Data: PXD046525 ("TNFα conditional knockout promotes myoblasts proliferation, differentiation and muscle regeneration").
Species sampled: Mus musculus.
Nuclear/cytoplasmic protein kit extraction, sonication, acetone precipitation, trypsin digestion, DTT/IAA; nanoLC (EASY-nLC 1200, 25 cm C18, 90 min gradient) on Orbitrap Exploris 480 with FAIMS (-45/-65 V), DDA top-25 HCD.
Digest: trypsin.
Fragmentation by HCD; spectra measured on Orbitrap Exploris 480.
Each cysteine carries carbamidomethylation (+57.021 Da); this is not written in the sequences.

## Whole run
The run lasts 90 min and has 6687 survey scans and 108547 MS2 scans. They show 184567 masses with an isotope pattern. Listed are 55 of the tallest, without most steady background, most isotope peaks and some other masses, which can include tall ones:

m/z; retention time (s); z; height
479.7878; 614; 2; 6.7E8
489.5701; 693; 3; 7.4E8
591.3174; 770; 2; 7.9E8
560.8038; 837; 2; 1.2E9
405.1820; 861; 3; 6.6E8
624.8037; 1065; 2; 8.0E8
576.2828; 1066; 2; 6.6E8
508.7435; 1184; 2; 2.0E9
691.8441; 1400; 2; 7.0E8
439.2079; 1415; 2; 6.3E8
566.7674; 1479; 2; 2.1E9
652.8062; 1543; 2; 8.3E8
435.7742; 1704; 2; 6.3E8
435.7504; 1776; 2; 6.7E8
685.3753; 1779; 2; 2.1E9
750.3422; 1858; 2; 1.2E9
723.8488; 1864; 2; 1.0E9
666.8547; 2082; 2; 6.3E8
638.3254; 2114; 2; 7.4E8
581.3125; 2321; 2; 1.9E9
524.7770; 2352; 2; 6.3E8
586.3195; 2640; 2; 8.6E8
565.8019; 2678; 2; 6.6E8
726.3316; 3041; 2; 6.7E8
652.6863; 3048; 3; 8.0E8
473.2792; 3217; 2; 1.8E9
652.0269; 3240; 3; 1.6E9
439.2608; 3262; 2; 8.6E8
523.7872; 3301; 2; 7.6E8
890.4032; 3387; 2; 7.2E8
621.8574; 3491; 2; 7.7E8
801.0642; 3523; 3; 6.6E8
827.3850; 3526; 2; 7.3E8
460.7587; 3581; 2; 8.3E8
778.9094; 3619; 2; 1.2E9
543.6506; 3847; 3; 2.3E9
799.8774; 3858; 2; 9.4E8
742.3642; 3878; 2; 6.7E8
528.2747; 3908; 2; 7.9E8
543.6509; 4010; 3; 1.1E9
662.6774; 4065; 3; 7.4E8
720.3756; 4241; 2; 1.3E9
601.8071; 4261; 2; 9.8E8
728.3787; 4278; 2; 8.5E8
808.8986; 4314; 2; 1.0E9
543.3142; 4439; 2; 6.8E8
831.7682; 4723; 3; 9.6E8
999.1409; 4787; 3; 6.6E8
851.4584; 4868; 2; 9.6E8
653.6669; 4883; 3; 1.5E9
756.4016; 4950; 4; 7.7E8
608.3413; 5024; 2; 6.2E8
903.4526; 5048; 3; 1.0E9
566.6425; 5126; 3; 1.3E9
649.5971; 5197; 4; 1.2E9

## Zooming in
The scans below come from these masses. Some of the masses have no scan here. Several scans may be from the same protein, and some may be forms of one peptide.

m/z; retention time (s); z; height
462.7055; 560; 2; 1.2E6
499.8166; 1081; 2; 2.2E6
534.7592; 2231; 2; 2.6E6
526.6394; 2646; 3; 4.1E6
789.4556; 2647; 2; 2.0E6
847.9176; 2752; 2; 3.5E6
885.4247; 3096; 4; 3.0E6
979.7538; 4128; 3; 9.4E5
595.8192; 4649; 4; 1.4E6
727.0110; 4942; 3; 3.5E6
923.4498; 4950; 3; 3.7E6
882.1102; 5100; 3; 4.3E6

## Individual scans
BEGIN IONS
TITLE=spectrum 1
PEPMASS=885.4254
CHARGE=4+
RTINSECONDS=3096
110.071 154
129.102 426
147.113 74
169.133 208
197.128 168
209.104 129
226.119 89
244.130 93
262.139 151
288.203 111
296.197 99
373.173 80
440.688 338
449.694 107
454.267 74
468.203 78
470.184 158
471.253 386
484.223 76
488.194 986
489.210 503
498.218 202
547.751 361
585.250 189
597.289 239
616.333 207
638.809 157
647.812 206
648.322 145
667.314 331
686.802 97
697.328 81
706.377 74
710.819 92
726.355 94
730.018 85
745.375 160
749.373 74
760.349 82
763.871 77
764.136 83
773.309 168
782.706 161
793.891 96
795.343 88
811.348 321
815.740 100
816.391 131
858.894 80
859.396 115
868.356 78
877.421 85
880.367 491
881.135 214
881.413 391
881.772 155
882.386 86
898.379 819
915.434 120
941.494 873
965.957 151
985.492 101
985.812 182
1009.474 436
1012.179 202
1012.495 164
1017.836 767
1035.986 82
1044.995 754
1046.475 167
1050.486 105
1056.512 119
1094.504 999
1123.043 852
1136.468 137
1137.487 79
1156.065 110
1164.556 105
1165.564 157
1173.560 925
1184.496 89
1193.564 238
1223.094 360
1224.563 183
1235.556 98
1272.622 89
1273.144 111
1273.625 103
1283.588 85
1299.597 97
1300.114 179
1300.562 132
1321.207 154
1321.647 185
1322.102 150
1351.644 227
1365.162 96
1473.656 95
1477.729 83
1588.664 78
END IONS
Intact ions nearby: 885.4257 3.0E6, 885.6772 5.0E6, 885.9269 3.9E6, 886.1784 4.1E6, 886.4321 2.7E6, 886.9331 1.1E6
Peptide: (ac)-SDKDPPESPVVTGVASTLKDENCEPVEKPEDK, near certain
Source protein: Protein FAM114A2 (Fam114a2, Q8VE88)
Peak identities: 147.113 y_1 | 262.139 y_2 | 616.333 y_5 | 745.375 y_6 | 941.494 y_8 | 471.253 y_8++ | 1473.656 y_12 | 1588.664 y_13 | 858.894 y_14++ | 915.434 y_15++ | 965.957 y_16++ | 1009.474 y_17++ | 1044.995 y_18++ | 730.018 y_19+++ | 1123.043 y_20++ | 1173.560 y_21++ | 782.706 y_21+++ | 1223.094 y_22++ | 815.740 y_22+++ | 1272.622 y_23++ | 1477.729 y_27++ | 985.492 y_27+++ | 373.173 b_3 | 488.194 b_4 | 585.250 b_5 | 811.348 b_7 | 898.379 b_8 | 449.694 b_8++ | 498.218 b_9++ | 1094.504 b_10 | 547.751 b_10++ | 1193.564 b_11 | 597.289 b_11++ | 647.812 b_12++ | 1351.644 b_13 | 1299.597 b_24++ | 1017.836 b_28+++ | 129.102 y_1-H2O | 244.130 y_2-H2O | 1035.986 y_18-H2O++ | 1164.556 y_21-H2O++ | 470.184 b_4-H2O | 880.367 b_8-H2O | 440.688 b_8-H2O++ | 489.210 b_9-H2O++ | 638.809 b_12-H2O++ | 667.314 b_13-H2O++ | 169.133 PV-CO internal | 197.128 PV internal | 296.197 PVV internal | 454.267 PVEK internal | 859.396 y_14++ 13C

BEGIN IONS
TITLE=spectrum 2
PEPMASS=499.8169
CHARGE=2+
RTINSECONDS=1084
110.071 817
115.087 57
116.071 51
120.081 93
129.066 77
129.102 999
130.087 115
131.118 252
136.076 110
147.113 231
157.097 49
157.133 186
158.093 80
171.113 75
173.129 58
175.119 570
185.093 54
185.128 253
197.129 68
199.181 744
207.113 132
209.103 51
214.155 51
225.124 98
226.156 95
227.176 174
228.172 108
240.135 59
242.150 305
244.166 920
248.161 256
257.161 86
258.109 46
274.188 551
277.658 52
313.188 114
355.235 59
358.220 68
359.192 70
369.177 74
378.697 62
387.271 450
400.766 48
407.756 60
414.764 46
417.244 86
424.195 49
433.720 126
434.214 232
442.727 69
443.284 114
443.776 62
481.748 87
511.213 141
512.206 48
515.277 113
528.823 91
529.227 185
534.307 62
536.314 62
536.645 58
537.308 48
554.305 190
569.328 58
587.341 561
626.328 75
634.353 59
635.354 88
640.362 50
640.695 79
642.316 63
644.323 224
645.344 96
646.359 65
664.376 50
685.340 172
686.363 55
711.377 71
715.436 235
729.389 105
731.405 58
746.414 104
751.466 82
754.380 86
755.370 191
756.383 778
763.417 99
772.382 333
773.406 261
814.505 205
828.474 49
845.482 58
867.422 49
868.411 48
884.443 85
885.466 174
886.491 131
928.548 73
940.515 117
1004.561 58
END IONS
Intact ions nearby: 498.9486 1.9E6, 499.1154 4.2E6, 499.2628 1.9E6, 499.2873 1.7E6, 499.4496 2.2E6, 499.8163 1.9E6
Peptide: LAVKPIETK, very likely
Source protein: PSME3-interacting protein (Psme3ip1, Q91WE2)
Peak identities: 147.113 y_1 | 248.161 y_2 | 587.341 y_5 | 715.436 y_6 | 358.220 y_6++ | 814.505 y_7 | 407.756 y_7++ | 185.128 b_2 | 751.466 b_7 | 129.102 y_1-H2O | 130.087 y_1-NH3 | 359.192 y_3-H2O | 569.328 y_5-H2O | 157.133 a_2
Probably co-isolated: LQAMHLER, charge 2, m/z 499.27; its peaks: 175.119 y_1 | 242.150 b_2 | 313.188 b_3 | 417.244 y_3 | 554.305 y_4 | 756.383 y_6 | 884.443 y_7

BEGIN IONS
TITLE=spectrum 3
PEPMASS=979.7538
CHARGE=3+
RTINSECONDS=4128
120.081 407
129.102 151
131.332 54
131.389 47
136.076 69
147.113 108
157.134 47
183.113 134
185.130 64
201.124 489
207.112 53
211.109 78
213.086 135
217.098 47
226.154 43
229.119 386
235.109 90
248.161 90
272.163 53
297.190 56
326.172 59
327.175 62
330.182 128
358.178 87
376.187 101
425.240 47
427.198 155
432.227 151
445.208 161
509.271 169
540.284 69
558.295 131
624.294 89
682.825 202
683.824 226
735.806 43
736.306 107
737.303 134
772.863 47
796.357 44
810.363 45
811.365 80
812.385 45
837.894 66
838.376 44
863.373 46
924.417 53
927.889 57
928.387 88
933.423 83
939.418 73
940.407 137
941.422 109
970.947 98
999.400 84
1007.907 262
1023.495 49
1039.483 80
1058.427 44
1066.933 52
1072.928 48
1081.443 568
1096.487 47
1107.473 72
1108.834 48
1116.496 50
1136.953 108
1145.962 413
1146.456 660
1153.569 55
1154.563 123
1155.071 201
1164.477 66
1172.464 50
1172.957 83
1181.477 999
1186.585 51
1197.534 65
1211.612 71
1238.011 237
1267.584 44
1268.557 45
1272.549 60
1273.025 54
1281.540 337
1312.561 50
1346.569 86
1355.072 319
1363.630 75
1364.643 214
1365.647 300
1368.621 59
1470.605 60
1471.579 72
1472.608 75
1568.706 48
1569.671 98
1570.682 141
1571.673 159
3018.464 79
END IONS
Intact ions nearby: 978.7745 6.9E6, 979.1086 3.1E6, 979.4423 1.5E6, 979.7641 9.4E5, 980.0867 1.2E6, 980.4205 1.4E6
Peptide: EVFSLAEFCEEEEEERQGDDNFTK, near certain
Source protein: Protein FAM114A2 (Fam114a2, Q8VE88)
Peak identities: 147.113 y_1 | 248.161 y_2 | 509.271 y_4 | 624.294 y_5 | 796.357 y_7 | 924.417 y_8 | 863.373 y_14++ | 927.889 y_15++ | 1007.907 y_16++ | 1081.443 y_17++ | 1145.962 y_18++ | 1181.477 y_19++ | 1238.011 y_20++ | 1281.540 y_21++ | 1355.072 y_22++ | 229.119 b_2 | 376.187 b_3 | 1470.605 b_12 | 129.102 y_1-H2O | 999.400 y_16-NH3++ | 1072.928 y_17-NH3++ | 1136.953 y_18-H2O++ | 1172.464 y_19-H2O++ | 1172.957 y_19-NH3++ | 1272.549 y_21-H2O++ | 1273.025 y_21-NH3++ | 1346.569 y_22-NH3++ | 211.109 b_2-H2O | 358.178 b_3-H2O | 445.208 b_4-H2O | 558.295 b_5-H2O | 201.124 a_2 | 157.134 LA-CO internal | 185.130 LA internal | 207.112 FS-CO internal | 217.098 FS-H2O internal | 235.109 FS internal | 272.163 SLA internal | 120.081 imm F | 928.387 y_15++ 13C | 1146.456 y_18++ 13C

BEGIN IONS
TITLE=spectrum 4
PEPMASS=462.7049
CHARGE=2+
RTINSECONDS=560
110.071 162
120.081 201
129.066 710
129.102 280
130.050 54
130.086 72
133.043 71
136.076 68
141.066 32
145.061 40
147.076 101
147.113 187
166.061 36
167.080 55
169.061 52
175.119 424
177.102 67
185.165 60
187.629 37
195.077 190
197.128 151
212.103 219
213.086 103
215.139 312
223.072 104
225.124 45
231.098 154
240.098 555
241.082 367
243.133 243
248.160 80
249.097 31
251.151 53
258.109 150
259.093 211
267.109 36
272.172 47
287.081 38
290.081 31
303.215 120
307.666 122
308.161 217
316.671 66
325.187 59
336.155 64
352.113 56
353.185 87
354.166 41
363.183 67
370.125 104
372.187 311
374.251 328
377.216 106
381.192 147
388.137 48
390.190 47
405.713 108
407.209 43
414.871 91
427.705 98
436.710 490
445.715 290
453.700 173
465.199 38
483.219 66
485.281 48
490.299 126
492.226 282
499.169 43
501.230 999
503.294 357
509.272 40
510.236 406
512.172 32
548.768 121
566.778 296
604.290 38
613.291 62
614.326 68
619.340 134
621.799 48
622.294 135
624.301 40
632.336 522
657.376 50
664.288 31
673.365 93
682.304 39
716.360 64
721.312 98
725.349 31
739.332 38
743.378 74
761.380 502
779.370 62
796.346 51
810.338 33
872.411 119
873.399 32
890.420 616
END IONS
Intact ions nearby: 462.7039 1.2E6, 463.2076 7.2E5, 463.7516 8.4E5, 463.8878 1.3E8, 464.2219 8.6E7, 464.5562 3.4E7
Against scan 3, the neutral mass is about 2012.84 Da lighter. The peaks in common include scan 3's y_1, y_2, y_4, y_5 and y_7.
Peptide: QGDDNFTK, very likely
Source protein: Protein FAM114A2 (Fam114a2, Q8VE88)
Peak identities: 147.113 y_1 | 248.160 y_2 | 509.272 y_4 | 624.301 y_5 | 739.332 y_6 | 796.346 y_7 | 129.102 y_1-H2O | 130.086 y_1-NH3 | 377.216 y_3-H2O | 721.312 y_6-H2O | 169.061 b_2-NH3 | 512.172 b_5-H2O | 453.700 prec-H2O++ | 120.081 imm F

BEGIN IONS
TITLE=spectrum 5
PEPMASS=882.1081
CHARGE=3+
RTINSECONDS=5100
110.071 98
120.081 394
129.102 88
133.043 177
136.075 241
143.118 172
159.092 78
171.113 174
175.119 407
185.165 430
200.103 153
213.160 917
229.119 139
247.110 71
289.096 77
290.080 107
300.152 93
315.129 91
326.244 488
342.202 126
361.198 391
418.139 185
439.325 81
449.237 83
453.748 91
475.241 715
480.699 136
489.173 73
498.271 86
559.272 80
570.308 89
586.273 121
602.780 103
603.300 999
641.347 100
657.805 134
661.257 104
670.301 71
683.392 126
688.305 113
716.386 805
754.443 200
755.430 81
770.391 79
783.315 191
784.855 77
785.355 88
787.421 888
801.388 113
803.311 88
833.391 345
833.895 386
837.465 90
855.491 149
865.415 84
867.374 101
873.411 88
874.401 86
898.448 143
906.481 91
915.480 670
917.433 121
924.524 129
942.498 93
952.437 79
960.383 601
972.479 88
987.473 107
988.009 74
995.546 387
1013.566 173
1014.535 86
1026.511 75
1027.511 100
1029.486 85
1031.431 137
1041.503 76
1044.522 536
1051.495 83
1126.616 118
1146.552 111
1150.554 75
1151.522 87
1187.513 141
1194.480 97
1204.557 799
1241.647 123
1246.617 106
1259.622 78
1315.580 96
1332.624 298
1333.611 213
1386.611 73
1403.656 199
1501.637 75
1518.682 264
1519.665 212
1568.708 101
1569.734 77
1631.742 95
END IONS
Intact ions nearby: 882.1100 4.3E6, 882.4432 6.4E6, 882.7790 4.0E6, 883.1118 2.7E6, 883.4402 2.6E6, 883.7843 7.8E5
Peptide: VLILDEATSALDAQCEQALQNWR, near certain
Source protein: Antigen peptide transporter 2 (Tap2, P36371)
Peak identities: 175.119 y_1 | 361.198 y_2 | 475.241 y_3 | 603.300 y_4 | 716.386 y_5 | 787.421 y_6 | 915.480 y_7 | 1044.522 y_8 | 1204.557 y_9 | 602.780 y_9++ | 1332.624 y_10 | 1403.656 y_11 | 1518.682 y_12 | 1631.742 y_13 | 213.160 b_2 | 326.244 b_3 | 439.325 b_4 | 683.392 b_6 | 754.443 b_7 | 855.491 b_8 | 942.498 b_9 | 1013.566 b_10 | 1126.616 b_11 | 1241.647 b_12 | 586.273 y_4-NH3 | 770.391 y_6-NH3 | 898.448 y_7-NH3 | 1026.511 y_8-H2O | 1027.511 y_8-NH3 | 1187.513 y_9-NH3 | 1315.580 y_10-NH3 | 657.805 y_10-H2O++ | 1386.611 y_11-NH3 | 1501.637 y_12-NH3 | 1151.522 y_20-NH3++ | 837.465 b_8-H2O | 995.546 b_10-H2O | 185.165 a_2 | 200.103 AQ internal | 229.119 LD internal | 289.096 QC internal | 290.080 CE internal | 315.129 DAQ internal | 342.202 ILD internal | 418.139 QCE internal | 489.173 AQCE internal | 133.043 imm C(cam) | 159.092 imm W

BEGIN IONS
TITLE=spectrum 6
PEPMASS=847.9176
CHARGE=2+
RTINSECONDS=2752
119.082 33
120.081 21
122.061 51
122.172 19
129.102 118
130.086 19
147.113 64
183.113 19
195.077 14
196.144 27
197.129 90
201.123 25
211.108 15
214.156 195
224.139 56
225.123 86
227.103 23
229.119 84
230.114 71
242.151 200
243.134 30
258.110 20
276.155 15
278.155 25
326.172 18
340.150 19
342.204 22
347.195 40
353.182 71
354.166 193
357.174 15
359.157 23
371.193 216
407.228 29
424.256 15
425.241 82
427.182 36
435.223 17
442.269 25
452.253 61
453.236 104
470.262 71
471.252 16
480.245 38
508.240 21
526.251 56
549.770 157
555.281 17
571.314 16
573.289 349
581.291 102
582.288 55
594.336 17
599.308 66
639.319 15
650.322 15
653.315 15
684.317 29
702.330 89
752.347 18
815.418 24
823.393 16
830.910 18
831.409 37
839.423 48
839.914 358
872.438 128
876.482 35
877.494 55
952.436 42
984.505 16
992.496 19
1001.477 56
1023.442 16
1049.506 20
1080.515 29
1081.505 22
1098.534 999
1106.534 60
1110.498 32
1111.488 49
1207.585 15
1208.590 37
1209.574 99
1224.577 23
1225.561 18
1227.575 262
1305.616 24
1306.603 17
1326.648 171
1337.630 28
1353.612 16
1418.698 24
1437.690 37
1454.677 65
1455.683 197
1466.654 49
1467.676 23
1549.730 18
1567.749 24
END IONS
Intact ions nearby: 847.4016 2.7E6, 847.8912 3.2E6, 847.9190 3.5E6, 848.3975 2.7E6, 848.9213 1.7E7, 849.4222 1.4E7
Peptide: KLTELSMQDEELMK, long shot; alternatively QLLDTSDIQGEEFAK as its M+1 isotope, long shot
Source protein: Mitochondrial import inner membrane translocase subunit Tim10 (Timm10, P62073), if the peptide is right
Peak identities (top candidate): 147.113 y_1 | 278.155 y_2 | 1023.442 y_8 | 1110.498 y_9 | 129.102 y_1-H2O | 130.086 y_1-NH3 | 1549.730 y_13-NH3 | 839.423 prec-NH3++

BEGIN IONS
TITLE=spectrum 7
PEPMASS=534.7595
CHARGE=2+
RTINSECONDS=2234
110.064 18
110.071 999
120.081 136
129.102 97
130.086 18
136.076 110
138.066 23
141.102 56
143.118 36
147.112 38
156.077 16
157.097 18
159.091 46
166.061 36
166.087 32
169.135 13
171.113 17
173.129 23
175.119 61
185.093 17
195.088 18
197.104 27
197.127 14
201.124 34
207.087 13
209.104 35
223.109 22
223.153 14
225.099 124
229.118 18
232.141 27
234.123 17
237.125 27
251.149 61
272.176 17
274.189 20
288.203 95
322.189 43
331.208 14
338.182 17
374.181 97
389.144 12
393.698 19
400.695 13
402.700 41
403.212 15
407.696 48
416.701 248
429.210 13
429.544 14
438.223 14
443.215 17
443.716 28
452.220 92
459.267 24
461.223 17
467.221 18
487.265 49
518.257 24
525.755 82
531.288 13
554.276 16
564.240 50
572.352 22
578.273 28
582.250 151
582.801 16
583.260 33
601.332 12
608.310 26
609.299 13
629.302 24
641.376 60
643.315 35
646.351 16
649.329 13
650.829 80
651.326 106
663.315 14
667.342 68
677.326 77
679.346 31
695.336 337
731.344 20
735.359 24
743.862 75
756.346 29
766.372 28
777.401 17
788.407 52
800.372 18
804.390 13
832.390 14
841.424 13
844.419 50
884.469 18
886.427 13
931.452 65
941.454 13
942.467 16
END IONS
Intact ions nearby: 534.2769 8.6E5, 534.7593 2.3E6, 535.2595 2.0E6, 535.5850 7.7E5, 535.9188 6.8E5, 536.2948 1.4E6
Peptide: HSIEDIHAF, near certain
Source protein: Protein FAM114A2 (Fam114a2, Q8VE88)
Peak identities: 166.087 y_1 | 237.125 y_2 | 374.181 y_3 | 487.265 y_4 | 731.344 y_6 | 844.419 y_7 | 931.452 y_8 | 225.099 b_2 | 338.182 b_3 | 467.221 b_4 | 582.250 b_5 | 695.336 b_6 | 832.390 b_7 | 416.701 b_7++ | 452.220 b_8++ | 207.087 b_2-H2O | 564.240 b_5-H2O | 677.326 b_6-H2O | 407.696 b_7-H2O++ | 443.215 b_8-H2O++ | 197.104 a_2 | 667.342 a_6 | 525.755 prec-H2O++ | 173.129 SI-CO internal | 201.124 SI internal | 209.104 HA internal | 223.153 IH-CO internal | 229.118 DI internal | 251.149 IH internal | 322.189 IHA internal | 110.071 imm H | 120.081 imm F

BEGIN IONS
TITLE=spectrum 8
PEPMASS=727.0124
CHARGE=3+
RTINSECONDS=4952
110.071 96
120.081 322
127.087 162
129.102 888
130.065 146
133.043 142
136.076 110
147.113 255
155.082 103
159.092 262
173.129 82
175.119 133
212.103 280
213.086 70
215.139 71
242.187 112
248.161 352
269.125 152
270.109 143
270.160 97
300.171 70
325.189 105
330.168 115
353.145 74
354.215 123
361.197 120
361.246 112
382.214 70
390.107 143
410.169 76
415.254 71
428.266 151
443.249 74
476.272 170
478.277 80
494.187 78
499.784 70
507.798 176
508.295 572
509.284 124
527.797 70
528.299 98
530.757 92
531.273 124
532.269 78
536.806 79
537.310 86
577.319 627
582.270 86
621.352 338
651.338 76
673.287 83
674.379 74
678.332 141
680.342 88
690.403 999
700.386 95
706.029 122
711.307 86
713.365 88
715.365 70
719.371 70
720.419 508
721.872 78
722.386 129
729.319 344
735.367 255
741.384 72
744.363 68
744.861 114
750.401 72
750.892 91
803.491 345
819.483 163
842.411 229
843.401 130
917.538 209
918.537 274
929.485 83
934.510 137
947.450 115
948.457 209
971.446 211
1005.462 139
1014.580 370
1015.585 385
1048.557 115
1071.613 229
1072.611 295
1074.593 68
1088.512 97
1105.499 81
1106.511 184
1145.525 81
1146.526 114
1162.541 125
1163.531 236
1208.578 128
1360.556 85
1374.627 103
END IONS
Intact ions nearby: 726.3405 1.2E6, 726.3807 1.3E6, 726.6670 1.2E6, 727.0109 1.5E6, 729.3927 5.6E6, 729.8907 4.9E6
Peptide: HFIDSELECNDVVLFWR, near certain
Source protein: Dynamin-like GTPase OPA1, mitochondrial (Opa1, P58281)
Peak identities: 175.119 y_1 | 361.197 y_2 | 621.352 y_4 | 720.419 y_5 | 819.483 y_6 | 934.510 y_7 | 1048.557 y_8 | 1208.578 y_9 | 729.319 b_6 | 842.411 b_7 | 971.446 b_8 | 1360.556 b_11 | 582.270 b_5-H2O | 711.307 b_6-H2O | 110.071 imm H | 120.081 imm F | 133.043 imm C(cam) | 159.092 imm W

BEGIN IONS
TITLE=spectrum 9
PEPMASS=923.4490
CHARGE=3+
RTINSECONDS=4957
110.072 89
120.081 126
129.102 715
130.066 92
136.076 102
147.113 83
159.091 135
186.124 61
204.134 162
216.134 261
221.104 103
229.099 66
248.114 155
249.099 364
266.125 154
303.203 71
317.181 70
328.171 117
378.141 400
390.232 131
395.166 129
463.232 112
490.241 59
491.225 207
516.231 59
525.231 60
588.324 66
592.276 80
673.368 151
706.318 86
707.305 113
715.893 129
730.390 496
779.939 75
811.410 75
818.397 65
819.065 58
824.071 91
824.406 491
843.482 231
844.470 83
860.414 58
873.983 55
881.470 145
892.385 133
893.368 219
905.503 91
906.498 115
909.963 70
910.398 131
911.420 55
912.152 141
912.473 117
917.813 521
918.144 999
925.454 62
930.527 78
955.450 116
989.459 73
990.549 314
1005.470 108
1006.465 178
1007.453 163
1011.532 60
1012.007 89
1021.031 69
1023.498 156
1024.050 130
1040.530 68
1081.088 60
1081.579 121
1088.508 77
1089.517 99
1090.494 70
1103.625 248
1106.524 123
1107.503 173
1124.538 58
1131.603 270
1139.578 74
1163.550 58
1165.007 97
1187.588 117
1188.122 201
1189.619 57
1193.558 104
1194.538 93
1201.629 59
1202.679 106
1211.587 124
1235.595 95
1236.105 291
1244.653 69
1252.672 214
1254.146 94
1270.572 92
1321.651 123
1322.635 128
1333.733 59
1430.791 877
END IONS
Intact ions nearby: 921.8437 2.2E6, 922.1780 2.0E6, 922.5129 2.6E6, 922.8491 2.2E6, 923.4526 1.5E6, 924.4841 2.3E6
Peptide: no reliable match

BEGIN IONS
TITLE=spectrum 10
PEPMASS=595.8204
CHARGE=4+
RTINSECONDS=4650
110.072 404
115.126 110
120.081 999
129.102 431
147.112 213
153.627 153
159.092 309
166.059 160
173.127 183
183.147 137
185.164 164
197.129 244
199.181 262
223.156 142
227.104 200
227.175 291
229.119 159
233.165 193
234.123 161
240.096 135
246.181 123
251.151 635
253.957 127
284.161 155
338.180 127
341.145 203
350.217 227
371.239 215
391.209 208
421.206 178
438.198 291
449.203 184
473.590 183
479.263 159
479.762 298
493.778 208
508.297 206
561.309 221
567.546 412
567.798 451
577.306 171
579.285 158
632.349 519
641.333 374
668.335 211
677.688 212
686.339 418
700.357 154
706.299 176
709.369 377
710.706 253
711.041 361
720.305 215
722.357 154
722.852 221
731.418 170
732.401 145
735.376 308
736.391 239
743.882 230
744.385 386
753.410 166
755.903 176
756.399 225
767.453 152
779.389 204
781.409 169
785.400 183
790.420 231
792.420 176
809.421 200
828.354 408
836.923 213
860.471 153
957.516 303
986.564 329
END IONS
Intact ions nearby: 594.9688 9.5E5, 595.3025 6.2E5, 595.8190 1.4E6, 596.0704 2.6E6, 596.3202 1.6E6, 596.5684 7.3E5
Peptide: LHVN(deam)GQITVHSLDALLCHVPR, very likely
Source protein: Pentatricopeptide repeat-containing protein 2, mitochondrial (Ptcd2, Q8R3K3)
Peak identities: 371.239 y_3 | 508.297 y_4 | 781.409 y_6 | 391.209 y_6++ | 709.369 y_12++ | 809.421 y_14++ | 677.688 y_18+++ | 710.706 y_19+++ | 756.399 y_20+++ | 567.546 y_20++++ | 251.151 b_2 | 350.217 b_3 | 743.882 b_14++ | 700.357 y_12-H2O++ | 735.376 b_14-NH3++ | 223.156 a_2 | 338.180 TVH internal | 110.072 imm H | 567.798 y_20++++ 13C | 711.041 y_19+++ 13C | 744.385 b_14++ 13C

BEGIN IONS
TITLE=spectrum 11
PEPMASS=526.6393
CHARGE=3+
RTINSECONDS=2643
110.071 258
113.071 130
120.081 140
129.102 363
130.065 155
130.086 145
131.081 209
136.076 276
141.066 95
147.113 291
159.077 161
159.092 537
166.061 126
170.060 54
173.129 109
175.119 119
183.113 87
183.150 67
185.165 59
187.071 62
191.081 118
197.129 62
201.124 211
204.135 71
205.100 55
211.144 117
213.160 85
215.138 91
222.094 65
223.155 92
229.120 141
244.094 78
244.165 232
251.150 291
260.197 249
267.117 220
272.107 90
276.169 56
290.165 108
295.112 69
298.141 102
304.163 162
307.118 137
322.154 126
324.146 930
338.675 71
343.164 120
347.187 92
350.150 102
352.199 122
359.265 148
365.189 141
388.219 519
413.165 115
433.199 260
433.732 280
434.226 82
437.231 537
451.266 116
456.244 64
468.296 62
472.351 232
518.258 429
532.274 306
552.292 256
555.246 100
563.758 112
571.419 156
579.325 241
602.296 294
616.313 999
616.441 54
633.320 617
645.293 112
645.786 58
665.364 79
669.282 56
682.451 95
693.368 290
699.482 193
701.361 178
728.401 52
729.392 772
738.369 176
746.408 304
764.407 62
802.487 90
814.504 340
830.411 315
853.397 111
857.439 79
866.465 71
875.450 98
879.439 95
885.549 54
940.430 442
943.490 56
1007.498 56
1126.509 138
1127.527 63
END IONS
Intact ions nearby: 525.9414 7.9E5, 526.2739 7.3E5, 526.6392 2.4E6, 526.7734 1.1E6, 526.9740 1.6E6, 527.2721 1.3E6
Peptide: LHTVQNADQVLVLK, near certain
Source protein: Antigen peptide transporter 2 (Tap2, P36371)
Peak identities: 147.113 y_1 | 260.197 y_2 | 359.265 y_3 | 472.351 y_4 | 571.419 y_5 | 699.482 y_6 | 814.504 y_7 | 885.549 y_8 | 251.150 b_2 | 352.199 b_3 | 451.266 b_4 | 579.325 b_5 | 290.165 b_5++ | 693.368 b_6 | 347.187 b_6++ | 764.407 b_7 | 879.439 b_8 | 1007.498 b_9 | 129.102 y_1-H2O | 130.086 y_1-NH3 | 682.451 y_6-NH3 | 338.675 b_6-NH3++ | 223.155 a_2 | 343.164 DQV internal | 456.244 DQVL internal | 110.071 imm H
Probably co-isolated: KVAGMDVELTVEER, charge 3, m/z 525.94; its peaks: 175.119 y_1 | 304.163 y_2 | 532.274 y_4 | 602.296 b_6 | 633.320 y_5 | 701.361 b_7 | 746.408 y_6 | 830.411 b_8 | 875.450 y_7 | 943.490 b_9

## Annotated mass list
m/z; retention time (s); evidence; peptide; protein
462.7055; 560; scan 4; QGDDNFTK; Fam114a2
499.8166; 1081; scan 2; LAVKPIETK; Psme3ip1
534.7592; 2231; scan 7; HSIEDIHAF; Fam114a2
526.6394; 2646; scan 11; LHTVQNADQVLVLK; Tap2
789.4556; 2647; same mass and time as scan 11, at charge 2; LHTVQNADQVLVLK; Tap2
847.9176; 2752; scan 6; KLTELSMQDEELMK (only a guess); Timm10, if the peptide is right
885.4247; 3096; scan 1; (ac)-SDKDPPESPVVTGVASTLKDENCEPVEKPEDK; Fam114a2
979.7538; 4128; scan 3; EVFSLAEFCEEEEEERQGDDNFTK; Fam114a2
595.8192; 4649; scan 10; LHVN(deam)GQITVHSLDALLCHVPR; Ptcd2
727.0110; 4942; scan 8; HFIDSELECNDVVLFWR; Opa1
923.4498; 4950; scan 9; no label; -
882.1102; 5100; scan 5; VLILDEATSALDAQCEQALQNWR; Tap2

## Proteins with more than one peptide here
- Scans 1, 3, 4 and 7: 4 peptides of Protein FAM114A2 (Fam114a2, Q8VE88). These scans cover residues 2-33, 284-307 and 365-373 of its 497 residues.
- Scans 5 and 11: 2 peptides of Antigen peptide transporter 2 (Tap2, P36371). These scans cover residues 626-648 and 662-675 of its 702 residues.